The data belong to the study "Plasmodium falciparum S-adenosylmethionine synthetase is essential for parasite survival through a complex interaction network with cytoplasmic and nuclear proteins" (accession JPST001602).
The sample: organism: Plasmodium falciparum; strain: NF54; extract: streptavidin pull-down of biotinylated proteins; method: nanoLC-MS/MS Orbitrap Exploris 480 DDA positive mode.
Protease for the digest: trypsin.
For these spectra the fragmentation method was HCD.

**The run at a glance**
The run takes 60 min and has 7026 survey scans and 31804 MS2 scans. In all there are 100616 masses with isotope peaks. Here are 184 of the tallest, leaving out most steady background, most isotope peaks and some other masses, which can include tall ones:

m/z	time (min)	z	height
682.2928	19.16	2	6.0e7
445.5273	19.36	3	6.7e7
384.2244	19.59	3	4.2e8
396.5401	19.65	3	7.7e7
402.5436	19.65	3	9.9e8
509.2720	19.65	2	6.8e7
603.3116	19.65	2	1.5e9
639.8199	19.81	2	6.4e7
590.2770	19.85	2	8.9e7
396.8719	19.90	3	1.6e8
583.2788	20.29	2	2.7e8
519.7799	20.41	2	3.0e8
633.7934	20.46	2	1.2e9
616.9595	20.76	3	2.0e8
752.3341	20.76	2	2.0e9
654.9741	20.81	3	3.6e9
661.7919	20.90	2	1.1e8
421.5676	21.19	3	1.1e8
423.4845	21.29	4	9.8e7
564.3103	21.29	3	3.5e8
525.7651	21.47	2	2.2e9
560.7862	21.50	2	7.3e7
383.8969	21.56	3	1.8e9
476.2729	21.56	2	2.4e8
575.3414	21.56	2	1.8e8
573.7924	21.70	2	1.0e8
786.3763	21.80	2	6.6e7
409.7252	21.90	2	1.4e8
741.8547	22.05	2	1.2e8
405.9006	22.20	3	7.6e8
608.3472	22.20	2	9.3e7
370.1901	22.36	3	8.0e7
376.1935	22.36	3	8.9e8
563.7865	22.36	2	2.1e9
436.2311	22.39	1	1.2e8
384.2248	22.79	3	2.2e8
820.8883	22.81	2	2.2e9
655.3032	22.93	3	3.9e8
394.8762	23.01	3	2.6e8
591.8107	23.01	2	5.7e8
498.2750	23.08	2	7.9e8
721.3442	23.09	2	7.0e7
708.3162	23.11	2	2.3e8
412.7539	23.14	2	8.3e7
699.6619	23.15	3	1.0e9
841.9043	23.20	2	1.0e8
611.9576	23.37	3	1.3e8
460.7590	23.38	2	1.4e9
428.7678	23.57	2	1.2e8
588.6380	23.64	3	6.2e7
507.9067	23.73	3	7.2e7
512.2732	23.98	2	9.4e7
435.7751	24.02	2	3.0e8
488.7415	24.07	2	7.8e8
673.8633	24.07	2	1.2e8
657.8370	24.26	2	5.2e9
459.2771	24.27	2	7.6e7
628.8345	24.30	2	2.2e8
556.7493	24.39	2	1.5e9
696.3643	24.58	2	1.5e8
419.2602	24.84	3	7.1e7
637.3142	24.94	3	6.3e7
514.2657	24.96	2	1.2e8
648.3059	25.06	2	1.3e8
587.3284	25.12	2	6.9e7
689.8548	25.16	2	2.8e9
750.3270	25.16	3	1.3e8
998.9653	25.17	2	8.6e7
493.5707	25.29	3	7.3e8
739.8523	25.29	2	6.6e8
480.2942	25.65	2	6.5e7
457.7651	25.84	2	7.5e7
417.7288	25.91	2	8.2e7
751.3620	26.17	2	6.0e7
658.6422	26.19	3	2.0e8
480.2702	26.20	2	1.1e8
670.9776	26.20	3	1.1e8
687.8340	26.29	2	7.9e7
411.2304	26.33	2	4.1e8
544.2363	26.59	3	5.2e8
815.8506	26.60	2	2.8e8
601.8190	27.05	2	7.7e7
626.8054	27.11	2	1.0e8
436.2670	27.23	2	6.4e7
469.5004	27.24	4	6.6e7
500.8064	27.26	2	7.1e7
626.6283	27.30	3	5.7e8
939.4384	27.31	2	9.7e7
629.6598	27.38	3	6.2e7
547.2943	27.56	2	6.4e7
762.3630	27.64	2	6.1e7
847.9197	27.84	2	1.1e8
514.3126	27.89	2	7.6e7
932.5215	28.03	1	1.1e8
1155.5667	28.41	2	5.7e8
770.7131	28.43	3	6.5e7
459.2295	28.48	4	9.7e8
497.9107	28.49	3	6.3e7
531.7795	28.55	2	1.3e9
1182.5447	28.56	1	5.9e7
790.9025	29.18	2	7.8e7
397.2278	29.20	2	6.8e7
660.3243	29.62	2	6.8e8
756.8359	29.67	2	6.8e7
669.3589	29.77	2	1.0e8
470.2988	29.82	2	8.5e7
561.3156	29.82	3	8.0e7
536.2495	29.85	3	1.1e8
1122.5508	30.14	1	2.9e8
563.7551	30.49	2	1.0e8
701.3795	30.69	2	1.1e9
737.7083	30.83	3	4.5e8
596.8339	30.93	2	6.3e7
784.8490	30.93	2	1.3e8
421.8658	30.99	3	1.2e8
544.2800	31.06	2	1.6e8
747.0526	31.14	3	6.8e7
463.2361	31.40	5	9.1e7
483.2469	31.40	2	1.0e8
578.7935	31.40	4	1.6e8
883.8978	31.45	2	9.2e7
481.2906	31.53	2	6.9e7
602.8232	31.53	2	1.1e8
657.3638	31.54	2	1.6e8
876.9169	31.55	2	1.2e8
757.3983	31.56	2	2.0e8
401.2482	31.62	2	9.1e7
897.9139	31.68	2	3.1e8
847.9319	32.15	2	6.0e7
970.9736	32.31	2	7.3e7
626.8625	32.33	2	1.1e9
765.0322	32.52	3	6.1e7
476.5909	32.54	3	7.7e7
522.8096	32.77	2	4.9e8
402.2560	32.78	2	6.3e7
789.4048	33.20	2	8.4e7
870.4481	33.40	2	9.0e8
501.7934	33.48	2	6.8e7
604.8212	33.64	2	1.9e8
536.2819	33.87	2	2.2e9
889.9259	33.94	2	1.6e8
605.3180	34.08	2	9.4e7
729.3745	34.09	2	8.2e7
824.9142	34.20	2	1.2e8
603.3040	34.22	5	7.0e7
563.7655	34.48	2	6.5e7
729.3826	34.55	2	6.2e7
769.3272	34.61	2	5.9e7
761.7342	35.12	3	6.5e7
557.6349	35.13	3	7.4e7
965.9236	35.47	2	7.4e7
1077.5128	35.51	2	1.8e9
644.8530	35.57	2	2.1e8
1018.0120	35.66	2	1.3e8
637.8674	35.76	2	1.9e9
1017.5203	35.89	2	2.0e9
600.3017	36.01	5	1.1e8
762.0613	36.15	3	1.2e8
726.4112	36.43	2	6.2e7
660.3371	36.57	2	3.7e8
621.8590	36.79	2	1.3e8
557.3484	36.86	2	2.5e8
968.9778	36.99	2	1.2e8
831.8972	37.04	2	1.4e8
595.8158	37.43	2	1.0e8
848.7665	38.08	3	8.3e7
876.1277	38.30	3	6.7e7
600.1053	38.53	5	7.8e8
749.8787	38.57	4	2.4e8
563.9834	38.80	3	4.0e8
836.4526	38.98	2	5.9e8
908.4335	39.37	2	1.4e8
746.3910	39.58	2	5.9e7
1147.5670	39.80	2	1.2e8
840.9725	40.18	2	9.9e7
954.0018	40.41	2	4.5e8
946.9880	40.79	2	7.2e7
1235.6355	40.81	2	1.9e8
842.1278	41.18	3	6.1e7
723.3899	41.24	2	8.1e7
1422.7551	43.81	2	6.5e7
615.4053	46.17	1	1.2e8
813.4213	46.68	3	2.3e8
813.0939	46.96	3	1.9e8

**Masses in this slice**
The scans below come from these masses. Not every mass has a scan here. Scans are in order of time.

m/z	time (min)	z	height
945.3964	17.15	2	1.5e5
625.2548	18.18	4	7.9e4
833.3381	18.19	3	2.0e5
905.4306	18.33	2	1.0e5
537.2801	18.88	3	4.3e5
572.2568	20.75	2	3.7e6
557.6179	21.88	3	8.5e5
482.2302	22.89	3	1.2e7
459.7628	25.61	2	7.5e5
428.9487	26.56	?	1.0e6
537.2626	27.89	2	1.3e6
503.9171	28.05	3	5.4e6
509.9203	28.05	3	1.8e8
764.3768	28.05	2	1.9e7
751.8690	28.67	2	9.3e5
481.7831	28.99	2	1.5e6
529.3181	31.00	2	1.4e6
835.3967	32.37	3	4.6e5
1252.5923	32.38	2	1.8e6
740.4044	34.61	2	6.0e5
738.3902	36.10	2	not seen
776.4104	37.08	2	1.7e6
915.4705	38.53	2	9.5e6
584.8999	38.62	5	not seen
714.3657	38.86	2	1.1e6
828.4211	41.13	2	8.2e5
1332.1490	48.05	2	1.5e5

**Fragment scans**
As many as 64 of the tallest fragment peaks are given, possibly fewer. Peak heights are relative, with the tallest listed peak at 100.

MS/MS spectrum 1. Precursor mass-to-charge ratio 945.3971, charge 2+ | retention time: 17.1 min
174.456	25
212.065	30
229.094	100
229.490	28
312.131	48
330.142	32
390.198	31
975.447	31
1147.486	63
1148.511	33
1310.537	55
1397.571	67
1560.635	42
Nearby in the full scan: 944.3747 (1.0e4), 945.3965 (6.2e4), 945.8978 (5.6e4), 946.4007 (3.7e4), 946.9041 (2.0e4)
Proposed peptide: NNTYSYGDDDQVQNEK
Posterior probability: 90%
Other contenders: none
Peak annotations:
b2-NH3: 212.065
b2: 229.094
b3-H2O: 312.131
b3: 330.142
y3: 390.198
y8: 975.447
y10: 1147.486
y11: 1310.537
y12: 1397.571
y13: 1560.635

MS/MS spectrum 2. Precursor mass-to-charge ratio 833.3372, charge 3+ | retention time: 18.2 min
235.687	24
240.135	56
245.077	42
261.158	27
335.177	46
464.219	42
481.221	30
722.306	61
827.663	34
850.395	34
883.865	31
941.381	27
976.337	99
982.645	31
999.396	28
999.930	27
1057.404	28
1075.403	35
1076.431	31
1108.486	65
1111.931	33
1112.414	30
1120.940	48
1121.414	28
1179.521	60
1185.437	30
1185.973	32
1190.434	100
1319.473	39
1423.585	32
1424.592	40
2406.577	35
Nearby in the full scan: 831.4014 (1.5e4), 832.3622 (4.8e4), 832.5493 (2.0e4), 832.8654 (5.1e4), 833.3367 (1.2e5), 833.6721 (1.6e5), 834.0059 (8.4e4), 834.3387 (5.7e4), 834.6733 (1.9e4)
Proposed peptide: KEEDDDEDVDEAEEKEEEGMK
Posterior probability: 99%
Other contenders: none
Peak annotations:
b2-H2O: 240.135
internal ED: 245.077
y3: 335.177
y4: 464.219
y8-H2O++: 481.221
y6: 722.306
precursor-NH3+++: 827.663
y7: 850.395
y15++: 883.865
y16++: 941.381
b8: 976.337
b9-H2O: 1057.404
b9: 1075.403
y9: 1108.486
y19-H2O++: 1111.931
y19-NH3++: 1112.414
y19++: 1120.940
y10: 1179.521
y20++: 1185.437
b10: 1190.434
b11: 1319.473
y12: 1423.585
y12 iso1: 1424.592

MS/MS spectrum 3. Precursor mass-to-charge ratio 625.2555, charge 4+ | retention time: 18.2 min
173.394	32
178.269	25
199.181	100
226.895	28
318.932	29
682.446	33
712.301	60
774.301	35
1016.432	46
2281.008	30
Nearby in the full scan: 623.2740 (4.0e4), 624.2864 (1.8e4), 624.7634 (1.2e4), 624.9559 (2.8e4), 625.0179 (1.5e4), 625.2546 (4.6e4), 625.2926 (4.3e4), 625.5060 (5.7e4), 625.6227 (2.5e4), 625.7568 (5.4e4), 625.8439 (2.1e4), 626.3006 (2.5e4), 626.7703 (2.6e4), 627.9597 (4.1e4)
Proposed peptide: KEEDDDEDVDEAEEKEEEGMK
Posterior probability: 60%
Other contenders: none
Peak annotations:
y12++: 712.301

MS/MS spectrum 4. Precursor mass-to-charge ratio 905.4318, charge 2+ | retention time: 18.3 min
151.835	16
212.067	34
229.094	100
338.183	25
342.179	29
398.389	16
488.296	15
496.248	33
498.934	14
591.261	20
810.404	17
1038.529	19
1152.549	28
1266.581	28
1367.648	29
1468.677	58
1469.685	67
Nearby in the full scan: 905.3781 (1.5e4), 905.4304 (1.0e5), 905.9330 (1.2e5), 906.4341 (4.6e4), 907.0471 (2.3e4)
Proposed peptide: NNITTNNNNTNVSAYR
Posterior probability: 99%
Other contenders: none
Peak annotations:
b2-NH3: 212.067
b2: 229.094
y2: 338.183
b3: 342.179
y4: 496.248
y7: 810.404
y10: 1152.549
y11: 1266.581
y12: 1367.648
y13: 1468.677
y13 iso1: 1469.685

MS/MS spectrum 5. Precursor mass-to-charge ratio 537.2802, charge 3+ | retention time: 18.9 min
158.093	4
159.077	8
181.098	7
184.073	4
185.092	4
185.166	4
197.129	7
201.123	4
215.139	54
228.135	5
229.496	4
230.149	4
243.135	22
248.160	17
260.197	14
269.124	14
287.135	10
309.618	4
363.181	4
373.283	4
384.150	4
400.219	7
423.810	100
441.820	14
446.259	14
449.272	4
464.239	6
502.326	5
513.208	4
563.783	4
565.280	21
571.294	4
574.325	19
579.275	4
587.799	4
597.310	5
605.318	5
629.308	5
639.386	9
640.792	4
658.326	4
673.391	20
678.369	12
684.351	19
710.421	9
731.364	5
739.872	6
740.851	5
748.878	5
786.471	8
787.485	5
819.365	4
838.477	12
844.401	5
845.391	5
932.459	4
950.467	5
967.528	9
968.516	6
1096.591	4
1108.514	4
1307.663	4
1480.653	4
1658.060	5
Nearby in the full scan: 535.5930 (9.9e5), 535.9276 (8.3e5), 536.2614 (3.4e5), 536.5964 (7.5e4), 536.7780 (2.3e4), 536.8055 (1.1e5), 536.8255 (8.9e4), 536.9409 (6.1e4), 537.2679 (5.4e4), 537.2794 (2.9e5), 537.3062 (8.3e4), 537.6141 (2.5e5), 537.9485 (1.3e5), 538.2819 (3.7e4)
Proposed peptide: LEGTNQEQAHEIIK
Posterior probability: 99%
Other contenders: none
Peak annotations:
a2: 215.139
b2: 243.135
y2: 260.197
y3: 373.283
y4: 502.326
y10++: 605.318
y5: 639.386
y12++: 684.351
y6: 710.421
y13-H2O++: 739.872
y13++: 748.878
y7: 838.477
y8: 967.528
b10: 1108.514

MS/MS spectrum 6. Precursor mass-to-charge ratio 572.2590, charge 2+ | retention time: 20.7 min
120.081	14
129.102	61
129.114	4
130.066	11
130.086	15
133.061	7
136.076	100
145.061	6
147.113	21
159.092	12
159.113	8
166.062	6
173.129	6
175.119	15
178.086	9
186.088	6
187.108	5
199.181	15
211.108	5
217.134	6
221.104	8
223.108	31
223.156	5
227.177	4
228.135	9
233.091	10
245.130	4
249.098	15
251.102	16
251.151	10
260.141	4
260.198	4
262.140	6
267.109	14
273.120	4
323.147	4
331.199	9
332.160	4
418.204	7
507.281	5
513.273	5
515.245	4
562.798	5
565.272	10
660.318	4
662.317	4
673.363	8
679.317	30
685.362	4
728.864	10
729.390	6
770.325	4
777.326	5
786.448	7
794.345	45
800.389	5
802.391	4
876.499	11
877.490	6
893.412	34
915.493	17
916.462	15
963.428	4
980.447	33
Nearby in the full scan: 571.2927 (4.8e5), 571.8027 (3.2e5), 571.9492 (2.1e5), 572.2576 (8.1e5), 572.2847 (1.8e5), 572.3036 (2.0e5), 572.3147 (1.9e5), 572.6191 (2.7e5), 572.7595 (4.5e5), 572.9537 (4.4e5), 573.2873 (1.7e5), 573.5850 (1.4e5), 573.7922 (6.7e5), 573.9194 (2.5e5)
Proposed peptide: YSVDNFNER
Posterior probability: 99%
Other contenders: none
Peak annotations:
imm(F): 120.081
imm(R): 129.114
imm(Y): 136.076
internal SV-CO: 159.113
y1: 175.119
internal SV: 187.108
a2: 223.108
b2-H2O: 233.091
b2: 251.102
b3-H2O: 332.160
y3: 418.204
y4: 565.272
y5: 679.317
y6-NH3: 777.326
y6: 794.345
y7: 893.412
y8-NH3: 963.428
y8: 980.447

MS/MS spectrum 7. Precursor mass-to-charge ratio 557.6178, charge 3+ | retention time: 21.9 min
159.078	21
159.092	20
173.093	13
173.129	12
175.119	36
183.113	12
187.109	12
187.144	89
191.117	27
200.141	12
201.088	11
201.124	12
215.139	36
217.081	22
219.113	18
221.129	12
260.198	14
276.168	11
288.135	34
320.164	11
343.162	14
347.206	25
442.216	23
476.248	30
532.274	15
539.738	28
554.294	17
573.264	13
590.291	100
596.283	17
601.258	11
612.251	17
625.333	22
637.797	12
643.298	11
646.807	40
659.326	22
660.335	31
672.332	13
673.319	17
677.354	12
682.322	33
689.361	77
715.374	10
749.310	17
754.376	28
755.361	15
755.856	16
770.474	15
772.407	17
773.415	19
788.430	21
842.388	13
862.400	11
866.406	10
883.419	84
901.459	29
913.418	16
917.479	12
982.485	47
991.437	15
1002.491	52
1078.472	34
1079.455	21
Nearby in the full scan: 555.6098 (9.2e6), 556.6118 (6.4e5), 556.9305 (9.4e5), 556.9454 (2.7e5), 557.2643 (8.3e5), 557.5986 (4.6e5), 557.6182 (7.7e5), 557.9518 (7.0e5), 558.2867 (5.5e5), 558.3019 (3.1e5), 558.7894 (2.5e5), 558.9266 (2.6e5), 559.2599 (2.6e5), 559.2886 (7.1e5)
Proposed peptide: KPEQAAEEVVNEATR
Posterior probability: 99%
Other contenders: none
Peak annotations:
y1: 175.119
y2: 276.168
internal VNE: 343.162
y3: 347.206
b8++: 442.216
y4: 476.248
b10-H2O++: 532.274
b5: 554.294
y5-NH3: 573.264
y5: 590.291
b6: 625.333
y6-NH3: 672.332
y6: 689.361
b7: 754.376
y7: 788.430
b8: 883.419
y8: 917.479
b9: 982.485

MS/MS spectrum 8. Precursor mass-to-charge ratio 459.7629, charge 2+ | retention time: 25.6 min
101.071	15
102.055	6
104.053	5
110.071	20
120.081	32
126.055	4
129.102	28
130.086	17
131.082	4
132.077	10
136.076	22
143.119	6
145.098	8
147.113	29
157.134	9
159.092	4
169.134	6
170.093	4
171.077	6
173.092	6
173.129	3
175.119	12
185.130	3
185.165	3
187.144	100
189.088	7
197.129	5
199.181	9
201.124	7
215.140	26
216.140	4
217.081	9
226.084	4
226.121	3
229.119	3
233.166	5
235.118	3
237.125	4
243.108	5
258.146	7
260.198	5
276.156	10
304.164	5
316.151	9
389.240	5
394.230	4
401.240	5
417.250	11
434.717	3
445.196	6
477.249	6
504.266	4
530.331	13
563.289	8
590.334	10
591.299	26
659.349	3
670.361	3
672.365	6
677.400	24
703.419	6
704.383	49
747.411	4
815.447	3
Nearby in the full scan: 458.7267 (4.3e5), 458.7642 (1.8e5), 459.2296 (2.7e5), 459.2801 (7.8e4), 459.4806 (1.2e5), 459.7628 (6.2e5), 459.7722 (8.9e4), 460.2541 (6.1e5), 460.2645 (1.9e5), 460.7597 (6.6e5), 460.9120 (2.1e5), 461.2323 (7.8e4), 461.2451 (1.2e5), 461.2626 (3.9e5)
Proposed peptide: TLISDIEK
Posterior probability: 99%
Other contenders: none
Peak annotations:
imm(E): 102.055
y1-H2O: 129.102
y1-NH3: 130.086
y1: 147.113
internal IS-CO: 173.129
a2: 187.144
b2-H2O: 197.129
internal IS: 201.124
b2: 215.140
internal DI: 229.119
y2-H2O: 258.146
y2: 276.156
internal ISD: 316.151
y3: 389.240
internal SDIE: 445.196
y4: 504.266
y5: 591.299
y6: 704.383

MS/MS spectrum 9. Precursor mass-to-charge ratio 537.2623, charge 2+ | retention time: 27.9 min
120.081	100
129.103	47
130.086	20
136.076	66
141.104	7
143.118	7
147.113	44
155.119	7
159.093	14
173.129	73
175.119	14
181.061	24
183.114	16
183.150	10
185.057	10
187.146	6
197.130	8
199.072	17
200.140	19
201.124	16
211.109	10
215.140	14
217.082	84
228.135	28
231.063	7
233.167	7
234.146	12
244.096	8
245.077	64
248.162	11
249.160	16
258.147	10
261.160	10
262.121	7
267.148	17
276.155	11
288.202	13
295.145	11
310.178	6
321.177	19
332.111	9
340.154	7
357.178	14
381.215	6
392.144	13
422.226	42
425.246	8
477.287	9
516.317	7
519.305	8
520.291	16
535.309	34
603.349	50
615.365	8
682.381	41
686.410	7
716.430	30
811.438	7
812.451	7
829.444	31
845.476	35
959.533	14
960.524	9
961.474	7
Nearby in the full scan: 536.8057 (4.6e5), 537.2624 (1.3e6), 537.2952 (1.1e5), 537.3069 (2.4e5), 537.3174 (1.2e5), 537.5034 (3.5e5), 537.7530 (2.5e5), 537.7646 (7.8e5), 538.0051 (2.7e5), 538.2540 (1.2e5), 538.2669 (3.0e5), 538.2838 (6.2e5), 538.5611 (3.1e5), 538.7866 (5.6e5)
Proposed peptide: DEFFITSSK
Posterior probability: 99%
Other contenders: none
Peak annotations:
imm(F): 120.081
y1-H2O: 129.103
y1-NH3: 130.086
y1: 147.113
a2: 217.082
y2: 234.146
b2: 245.077
y3: 321.177
b3: 392.144
y4: 422.226
y5: 535.309
y6: 682.381
y7-H2O: 811.438
y7: 829.444

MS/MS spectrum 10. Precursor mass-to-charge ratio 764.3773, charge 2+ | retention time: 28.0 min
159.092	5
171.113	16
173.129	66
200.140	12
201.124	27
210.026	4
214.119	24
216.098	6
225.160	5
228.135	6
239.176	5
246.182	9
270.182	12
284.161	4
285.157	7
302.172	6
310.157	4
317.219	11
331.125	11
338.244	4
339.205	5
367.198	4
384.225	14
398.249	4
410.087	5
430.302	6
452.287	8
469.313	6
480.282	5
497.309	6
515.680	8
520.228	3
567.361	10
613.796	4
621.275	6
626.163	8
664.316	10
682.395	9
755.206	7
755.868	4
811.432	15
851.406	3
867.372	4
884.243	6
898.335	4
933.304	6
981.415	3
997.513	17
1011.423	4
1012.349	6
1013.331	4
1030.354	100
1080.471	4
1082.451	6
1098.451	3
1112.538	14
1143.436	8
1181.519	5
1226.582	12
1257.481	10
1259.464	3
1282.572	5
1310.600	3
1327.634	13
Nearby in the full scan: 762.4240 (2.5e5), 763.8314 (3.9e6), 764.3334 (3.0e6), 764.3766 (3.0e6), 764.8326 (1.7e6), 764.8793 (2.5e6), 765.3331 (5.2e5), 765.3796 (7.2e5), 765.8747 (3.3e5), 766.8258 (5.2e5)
Proposed peptide: SLTNDWEDHLAVK
Posterior probability: 99%
Other contenders: none
Peak annotations:
imm(W): 159.092
a2: 173.129
b2: 201.124
y2: 246.182
b3-H2O: 284.161
b3: 302.172
y3: 317.219
internal TND: 331.125
y4: 430.302
y5: 567.361
y10++: 613.796
y11++: 664.316
y6: 682.395
precursor-NH3++: 755.868
y7: 811.432
y8: 997.513
b9: 1098.451
y9: 1112.538
y10: 1226.582
b11: 1282.572
y11-NH3: 1310.600
y11: 1327.634

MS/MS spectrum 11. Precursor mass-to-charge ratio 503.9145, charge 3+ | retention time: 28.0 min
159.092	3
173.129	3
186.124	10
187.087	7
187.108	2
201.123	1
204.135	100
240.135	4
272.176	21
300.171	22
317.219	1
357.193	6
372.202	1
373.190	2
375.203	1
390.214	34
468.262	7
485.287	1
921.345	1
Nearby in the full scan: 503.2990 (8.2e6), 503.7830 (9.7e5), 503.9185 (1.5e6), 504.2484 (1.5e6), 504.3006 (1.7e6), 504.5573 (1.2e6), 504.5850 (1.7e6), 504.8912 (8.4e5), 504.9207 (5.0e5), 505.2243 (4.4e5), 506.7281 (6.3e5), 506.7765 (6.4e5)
Proposed peptide: none found

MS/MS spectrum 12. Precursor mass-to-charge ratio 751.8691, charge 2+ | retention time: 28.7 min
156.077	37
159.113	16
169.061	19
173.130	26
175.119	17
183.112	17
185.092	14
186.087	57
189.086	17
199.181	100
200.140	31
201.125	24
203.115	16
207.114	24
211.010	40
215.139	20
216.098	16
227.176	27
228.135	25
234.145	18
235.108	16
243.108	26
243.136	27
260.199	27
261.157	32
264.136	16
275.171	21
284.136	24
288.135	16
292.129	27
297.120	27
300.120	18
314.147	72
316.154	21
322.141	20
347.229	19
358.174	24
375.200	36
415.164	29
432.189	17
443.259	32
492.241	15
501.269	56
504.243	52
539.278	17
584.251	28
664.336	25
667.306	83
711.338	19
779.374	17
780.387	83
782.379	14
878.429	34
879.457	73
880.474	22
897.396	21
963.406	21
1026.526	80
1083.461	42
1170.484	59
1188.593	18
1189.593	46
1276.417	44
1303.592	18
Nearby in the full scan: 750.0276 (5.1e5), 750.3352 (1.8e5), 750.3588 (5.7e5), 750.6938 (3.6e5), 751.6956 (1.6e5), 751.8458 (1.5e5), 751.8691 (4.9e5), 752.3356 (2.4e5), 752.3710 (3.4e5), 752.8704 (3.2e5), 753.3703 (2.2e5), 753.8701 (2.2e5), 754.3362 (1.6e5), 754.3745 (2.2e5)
Proposed peptide: ANQYFVLYENNK
Posterior probability: 99%
Other contenders: none
Peak annotations:
b2-NH3: 169.061
b2: 186.087
y2: 261.157
b3-NH3: 297.120
b3: 314.147
y3-NH3: 358.174
y3: 375.200
y4: 504.243
y5: 667.306
y6: 780.387
y7: 879.457
y8: 1026.526
y9: 1189.593

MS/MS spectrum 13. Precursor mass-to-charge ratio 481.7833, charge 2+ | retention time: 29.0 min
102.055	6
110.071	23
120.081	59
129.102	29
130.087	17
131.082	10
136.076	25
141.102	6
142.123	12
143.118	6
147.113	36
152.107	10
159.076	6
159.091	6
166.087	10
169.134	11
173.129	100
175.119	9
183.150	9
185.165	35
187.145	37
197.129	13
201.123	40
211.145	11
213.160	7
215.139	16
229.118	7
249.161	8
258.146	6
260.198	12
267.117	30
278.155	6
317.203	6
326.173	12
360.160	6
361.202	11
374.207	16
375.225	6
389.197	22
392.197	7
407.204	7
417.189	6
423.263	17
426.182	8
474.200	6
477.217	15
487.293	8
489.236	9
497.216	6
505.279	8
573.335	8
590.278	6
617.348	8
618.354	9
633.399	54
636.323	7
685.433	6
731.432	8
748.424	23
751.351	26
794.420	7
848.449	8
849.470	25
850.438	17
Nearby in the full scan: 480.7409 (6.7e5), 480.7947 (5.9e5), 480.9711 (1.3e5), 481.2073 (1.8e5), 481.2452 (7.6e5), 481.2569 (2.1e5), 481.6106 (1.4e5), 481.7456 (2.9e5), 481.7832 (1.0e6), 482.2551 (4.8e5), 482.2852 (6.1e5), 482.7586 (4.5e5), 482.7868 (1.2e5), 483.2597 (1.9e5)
Proposed peptide: LTDPLYIK
Posterior probability: 99%
Other contenders: none
Peak annotations:
y1-H2O: 129.102
y1-NH3: 130.087
imm(Y): 136.076
y1: 147.113
a2: 187.145
b2-H2O: 197.129
b2: 215.139
y2: 260.198
y5++: 317.203
internal DPL: 326.173
internal PLY: 374.207
y3: 423.263
internal PLYI: 487.293
internal DPLY: 489.236
y5: 633.399
y6: 748.424
y7: 849.470
Probably mixed in: IVDMLNMK [z=2] - b2 213.160, y2 278.155, y3 392.197, y4 505.279, y5 636.323, y6 751.351

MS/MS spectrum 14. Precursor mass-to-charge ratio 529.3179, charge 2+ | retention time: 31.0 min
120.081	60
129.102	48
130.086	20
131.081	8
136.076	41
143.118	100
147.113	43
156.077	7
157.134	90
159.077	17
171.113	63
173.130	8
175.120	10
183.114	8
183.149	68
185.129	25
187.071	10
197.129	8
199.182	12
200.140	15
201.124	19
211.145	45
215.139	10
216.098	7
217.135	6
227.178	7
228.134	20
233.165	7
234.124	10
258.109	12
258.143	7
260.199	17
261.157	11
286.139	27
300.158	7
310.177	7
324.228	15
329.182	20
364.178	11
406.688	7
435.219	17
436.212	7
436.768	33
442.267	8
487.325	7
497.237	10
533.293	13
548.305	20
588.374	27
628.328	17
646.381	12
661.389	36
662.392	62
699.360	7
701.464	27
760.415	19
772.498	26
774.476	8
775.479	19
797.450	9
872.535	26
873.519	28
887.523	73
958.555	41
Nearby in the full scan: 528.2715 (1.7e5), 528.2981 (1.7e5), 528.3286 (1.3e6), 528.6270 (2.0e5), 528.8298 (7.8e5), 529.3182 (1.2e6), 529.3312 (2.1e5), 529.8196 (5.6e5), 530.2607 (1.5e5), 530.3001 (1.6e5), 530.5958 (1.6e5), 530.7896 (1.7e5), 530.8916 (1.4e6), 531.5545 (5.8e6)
Proposed peptide: AIINISAIDK
Posterior probability: 85%
Other contenders: none
Peak annotations:
y1-H2O: 129.102
y1-NH3: 130.086
y1: 147.113
a2: 157.134
b2: 185.129
y5-H2O++: 258.143
y5: 533.293
y6: 646.381
y7: 760.415
y8: 873.519

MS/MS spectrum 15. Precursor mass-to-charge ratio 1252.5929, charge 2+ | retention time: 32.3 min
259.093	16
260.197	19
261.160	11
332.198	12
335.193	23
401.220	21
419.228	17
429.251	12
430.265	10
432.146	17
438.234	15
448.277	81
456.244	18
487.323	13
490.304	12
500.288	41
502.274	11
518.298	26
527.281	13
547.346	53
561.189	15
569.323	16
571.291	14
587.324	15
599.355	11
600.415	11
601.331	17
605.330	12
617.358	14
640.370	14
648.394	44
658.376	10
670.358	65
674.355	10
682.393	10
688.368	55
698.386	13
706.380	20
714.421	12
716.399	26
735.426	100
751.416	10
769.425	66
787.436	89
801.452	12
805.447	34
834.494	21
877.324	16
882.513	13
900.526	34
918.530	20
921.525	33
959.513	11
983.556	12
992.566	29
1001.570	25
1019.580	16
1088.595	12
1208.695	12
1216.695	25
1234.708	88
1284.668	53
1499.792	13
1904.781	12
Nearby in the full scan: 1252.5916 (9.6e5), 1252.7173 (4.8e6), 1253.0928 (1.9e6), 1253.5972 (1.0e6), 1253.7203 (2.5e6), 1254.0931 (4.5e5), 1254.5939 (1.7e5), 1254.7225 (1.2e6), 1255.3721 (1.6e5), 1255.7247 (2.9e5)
Proposed peptide: [Acetyl]-MEEETNTQSKPLDDEDINILK
Posterior probability: 90%
Other contenders: none
Peak annotations:
y2: 260.197
b3: 432.146
y4: 487.323
b4: 561.189
y5: 600.415
b7: 877.324
y8: 959.513
y11: 1284.668
y13: 1499.792
b16: 1904.781

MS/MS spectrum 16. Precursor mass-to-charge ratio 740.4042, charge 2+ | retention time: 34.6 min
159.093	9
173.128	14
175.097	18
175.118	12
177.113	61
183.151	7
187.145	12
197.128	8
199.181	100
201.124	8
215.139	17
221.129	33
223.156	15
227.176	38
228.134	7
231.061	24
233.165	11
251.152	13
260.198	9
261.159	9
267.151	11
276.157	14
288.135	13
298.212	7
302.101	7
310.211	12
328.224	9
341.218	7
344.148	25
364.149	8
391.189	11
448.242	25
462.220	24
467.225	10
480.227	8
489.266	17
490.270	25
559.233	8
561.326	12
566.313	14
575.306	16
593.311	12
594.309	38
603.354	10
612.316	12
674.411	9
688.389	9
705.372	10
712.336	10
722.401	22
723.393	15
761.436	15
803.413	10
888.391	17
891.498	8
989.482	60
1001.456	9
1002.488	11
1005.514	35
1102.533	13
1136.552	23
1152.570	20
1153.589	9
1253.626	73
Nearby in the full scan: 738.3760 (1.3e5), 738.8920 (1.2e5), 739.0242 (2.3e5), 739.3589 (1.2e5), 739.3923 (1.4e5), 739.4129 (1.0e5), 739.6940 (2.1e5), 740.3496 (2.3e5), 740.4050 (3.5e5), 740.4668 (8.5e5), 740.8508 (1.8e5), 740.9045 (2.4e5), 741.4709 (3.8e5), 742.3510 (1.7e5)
Proposed peptide: IITFDESLITAEK
Posterior probability: 99%
Other contenders: none
Peak annotations:
a2: 199.181
b2: 227.176
y2: 276.157
b3-H2O: 310.211
b3: 328.224
internal TFD: 364.149
y4: 448.242
y5: 561.326
y6: 674.411
y7: 761.436
y9: 1005.514
y11: 1253.626

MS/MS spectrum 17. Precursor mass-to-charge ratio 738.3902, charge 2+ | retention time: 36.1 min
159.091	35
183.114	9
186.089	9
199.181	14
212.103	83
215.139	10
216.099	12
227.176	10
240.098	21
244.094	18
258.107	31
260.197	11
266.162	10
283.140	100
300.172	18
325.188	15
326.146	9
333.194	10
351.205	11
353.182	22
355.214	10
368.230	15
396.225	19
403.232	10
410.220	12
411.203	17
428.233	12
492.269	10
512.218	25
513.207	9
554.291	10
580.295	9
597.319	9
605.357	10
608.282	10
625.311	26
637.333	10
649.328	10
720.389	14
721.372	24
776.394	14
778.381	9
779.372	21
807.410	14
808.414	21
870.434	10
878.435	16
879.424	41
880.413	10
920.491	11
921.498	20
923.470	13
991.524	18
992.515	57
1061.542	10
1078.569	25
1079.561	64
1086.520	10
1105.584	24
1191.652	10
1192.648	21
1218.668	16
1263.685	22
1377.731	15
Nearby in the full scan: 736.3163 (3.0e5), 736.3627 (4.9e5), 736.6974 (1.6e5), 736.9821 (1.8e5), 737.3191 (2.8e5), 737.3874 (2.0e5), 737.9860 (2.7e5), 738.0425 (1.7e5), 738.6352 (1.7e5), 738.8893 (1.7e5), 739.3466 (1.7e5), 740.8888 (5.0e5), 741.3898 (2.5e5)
Proposed peptide: EQILLTEMEELK
Posterior probability: 99%
Other contenders: none
Peak annotations:
b2-H2O: 240.098
b2: 258.107
y2: 260.197
b3-H2O: 353.182
y5: 649.328
y7: 879.424
y8: 992.515
y9: 1105.584
y10: 1218.668

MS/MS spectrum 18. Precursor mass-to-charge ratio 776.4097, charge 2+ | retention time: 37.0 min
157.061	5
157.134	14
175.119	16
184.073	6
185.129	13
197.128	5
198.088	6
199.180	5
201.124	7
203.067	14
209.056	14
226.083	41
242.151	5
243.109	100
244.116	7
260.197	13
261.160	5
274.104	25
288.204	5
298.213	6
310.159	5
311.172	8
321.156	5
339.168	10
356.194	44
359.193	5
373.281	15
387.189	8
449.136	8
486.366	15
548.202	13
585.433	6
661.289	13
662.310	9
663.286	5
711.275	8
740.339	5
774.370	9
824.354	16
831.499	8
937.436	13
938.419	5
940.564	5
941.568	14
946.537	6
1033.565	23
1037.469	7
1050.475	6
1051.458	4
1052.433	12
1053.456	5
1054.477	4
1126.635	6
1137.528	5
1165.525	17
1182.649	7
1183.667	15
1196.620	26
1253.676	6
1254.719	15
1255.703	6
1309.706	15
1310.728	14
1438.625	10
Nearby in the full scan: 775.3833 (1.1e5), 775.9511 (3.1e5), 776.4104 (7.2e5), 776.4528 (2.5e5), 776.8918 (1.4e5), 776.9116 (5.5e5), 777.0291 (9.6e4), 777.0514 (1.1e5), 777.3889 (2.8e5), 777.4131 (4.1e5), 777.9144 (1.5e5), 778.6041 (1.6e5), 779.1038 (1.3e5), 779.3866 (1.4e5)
Proposed peptide: NQLYSDMDVIILK
Posterior probability: 99%
Other contenders: none
Peak annotations:
internal SD: 203.067
b2-NH3: 226.083
internal QL: 242.151
b2: 243.109
b2 iso1: 244.116
y2: 260.197
b3-NH3: 339.168
b3: 356.194
y3: 373.281
internal SDMD: 449.136
y4: 486.366
y5: 585.433
y7: 831.499
y8: 946.537
y9: 1033.565
y10: 1196.620
y11: 1309.706

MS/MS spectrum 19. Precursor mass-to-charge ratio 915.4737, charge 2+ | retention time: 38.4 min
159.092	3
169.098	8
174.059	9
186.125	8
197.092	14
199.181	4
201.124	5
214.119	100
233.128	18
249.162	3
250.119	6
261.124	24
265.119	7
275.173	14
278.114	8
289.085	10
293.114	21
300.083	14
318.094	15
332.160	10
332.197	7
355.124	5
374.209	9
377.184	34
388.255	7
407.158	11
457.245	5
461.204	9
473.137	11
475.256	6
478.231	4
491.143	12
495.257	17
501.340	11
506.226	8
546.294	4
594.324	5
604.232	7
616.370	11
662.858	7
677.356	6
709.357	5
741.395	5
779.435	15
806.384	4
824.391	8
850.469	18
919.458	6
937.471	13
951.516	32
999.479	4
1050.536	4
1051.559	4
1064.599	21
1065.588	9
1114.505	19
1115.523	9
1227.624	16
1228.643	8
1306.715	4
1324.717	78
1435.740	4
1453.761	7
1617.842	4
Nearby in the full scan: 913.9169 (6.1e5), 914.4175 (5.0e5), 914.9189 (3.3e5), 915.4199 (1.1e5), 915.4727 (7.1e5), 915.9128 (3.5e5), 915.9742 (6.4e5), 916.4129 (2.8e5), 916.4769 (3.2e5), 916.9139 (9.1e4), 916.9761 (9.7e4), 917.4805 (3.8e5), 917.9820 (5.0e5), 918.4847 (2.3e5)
Proposed peptide: VNYEPYLTAYDLIGAK
Posterior probability: 99%
Other contenders: none
Peak annotations:
a2: 186.125
b2-NH3: 197.092
y2-NH3: 201.124
b2: 214.119
internal PY-CO: 233.128
internal NY-CO: 250.119
internal PY: 261.124
internal YE-CO: 265.119
y3: 275.173
internal NY: 278.114
internal YE: 293.114
internal PYL: 374.209
b3: 377.184
y4: 388.255
internal NYE: 407.158
internal PYLT: 475.256
a4: 478.231
y5: 501.340
b4: 506.226
internal PYLTA: 546.294
y6: 616.370
y12++: 662.858
internal PYLTAY: 709.357
y7: 779.435
y8: 850.469
y9: 951.516
y10: 1064.599
y12-H2O: 1306.715
y12: 1324.717
y13-H2O: 1435.740
y13: 1453.761

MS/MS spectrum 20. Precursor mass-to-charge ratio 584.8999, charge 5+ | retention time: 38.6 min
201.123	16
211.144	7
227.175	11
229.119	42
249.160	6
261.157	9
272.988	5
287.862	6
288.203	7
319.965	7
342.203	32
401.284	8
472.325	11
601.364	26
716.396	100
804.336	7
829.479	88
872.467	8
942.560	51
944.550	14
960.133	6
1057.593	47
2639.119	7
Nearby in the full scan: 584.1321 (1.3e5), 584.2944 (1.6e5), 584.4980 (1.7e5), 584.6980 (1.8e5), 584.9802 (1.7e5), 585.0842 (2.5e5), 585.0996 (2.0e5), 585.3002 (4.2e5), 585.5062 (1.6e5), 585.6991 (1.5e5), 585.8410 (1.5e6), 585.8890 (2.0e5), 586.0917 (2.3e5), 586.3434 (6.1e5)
Proposed peptide: not identified

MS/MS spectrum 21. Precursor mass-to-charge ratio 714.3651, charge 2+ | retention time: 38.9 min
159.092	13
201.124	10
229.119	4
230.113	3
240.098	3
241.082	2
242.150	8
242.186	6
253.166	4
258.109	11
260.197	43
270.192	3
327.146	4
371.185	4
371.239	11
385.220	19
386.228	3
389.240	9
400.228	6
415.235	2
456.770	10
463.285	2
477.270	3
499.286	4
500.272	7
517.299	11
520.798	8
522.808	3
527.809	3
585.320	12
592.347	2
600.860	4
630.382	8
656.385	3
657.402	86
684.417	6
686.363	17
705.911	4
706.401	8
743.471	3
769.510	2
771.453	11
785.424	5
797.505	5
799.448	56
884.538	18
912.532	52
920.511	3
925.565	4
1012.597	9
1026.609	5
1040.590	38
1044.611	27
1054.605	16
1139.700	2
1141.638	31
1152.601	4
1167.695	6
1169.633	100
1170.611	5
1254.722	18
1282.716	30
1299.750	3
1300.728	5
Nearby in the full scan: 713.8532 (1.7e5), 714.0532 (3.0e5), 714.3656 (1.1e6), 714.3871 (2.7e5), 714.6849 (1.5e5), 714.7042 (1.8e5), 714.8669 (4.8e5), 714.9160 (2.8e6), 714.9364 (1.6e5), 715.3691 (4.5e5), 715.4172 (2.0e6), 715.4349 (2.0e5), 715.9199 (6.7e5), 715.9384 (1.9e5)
Proposed peptide: ASWYDLSKPTLF
Posterior probability: 40%
Other contenders: none
Peak annotations:
imm(W): 159.092
b3-H2O: 327.146
y4: 477.270
y8: 920.511

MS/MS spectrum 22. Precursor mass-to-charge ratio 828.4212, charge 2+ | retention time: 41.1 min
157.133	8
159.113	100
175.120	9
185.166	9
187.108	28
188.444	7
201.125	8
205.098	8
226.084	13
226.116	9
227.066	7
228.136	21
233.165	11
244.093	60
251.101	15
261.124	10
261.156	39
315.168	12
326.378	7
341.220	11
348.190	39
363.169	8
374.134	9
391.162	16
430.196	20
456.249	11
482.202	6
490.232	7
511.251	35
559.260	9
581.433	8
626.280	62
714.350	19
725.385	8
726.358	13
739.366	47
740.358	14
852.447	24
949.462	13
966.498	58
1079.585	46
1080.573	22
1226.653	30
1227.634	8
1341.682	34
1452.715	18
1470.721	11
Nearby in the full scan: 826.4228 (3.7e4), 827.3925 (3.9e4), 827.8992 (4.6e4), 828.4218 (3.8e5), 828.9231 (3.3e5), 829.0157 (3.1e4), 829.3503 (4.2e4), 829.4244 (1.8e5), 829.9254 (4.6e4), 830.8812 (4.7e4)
Proposed peptide: SVQDFLNLIDYSNK
Posterior probability: 99%
Other contenders: none
Peak annotations:
a2: 159.113
b2: 187.108
internal VQ: 228.136
internal QD: 244.093
y2: 261.156
b3: 315.168
internal LNL: 341.220
y3: 348.190
internal QDF: 391.162
b4: 430.196
internal NLID: 456.249
internal VQDF: 490.232
y4: 511.251
b5-H2O: 559.260
y5: 626.280
y12-H2O++: 726.358
y6: 739.366
y7: 852.447
y8-NH3: 949.462
y8: 966.498
y9: 1079.585
y10: 1226.653
y11: 1341.682
y12-NH3: 1452.715

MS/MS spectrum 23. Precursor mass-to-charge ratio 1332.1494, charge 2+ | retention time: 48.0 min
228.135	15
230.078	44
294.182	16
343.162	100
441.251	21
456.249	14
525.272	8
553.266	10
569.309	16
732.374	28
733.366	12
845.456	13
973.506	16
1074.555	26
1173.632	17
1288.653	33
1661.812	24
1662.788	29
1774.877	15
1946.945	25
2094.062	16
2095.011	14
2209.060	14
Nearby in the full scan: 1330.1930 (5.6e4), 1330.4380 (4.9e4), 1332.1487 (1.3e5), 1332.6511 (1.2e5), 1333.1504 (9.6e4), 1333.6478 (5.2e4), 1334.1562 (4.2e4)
Proposed peptide: NDIINFGDIC[Carbamidomethyl]NVDVTQLYQFFK
Posterior probability: 99%
Other contenders: none
Peak annotations:
internal IN: 228.135
b2: 230.078
y2: 294.182
b3: 343.162
y3: 441.251
b4: 456.249
b5-NH3: 553.266
y4: 569.309
y5: 732.374
y6: 845.456
y7: 973.506
y8: 1074.555
y9: 1173.632
y10: 1288.653
y13: 1661.812
y14: 1774.877
y16: 1946.945
b18: 2095.011

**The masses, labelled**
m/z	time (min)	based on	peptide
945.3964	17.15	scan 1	NNTYSYGDDDQVQNEK
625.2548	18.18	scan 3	KEEDDDEDVDEAEEKEEEGMK (uncertain)
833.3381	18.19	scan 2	KEEDDDEDVDEAEEKEEEGMK
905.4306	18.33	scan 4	NNITTNNNNTNVSAYR
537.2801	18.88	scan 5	LEGTNQEQAHEIIK
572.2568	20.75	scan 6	YSVDNFNER
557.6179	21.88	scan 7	KPEQAAEEVVNEATR
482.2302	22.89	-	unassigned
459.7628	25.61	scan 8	TLISDIEK
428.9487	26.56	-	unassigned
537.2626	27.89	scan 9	DEFFITSSK
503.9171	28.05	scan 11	unassigned
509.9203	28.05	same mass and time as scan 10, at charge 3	SLTNDWEDHLAVK
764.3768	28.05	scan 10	SLTNDWEDHLAVK
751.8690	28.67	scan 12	ANQYFVLYENNK
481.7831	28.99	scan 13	LTDPLYIK
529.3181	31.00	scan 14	AIINISAIDK
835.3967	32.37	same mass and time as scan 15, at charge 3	[Acetyl]-MEEETNTQSKPLDDEDINILK
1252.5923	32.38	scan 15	[Acetyl]-MEEETNTQSKPLDDEDINILK
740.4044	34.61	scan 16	IITFDESLITAEK
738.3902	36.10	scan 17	EQILLTEMEELK
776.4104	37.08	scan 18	NQLYSDMDVIILK
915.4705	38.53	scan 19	VNYEPYLTAYDLIGAK
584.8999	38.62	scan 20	unassigned
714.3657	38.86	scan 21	ASWYDLSKPTLF (only a guess)
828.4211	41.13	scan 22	SVQDFLNLIDYSNK
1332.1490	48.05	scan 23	NDIINFGDIC[Carbamidomethyl]NVDVTQLYQFFK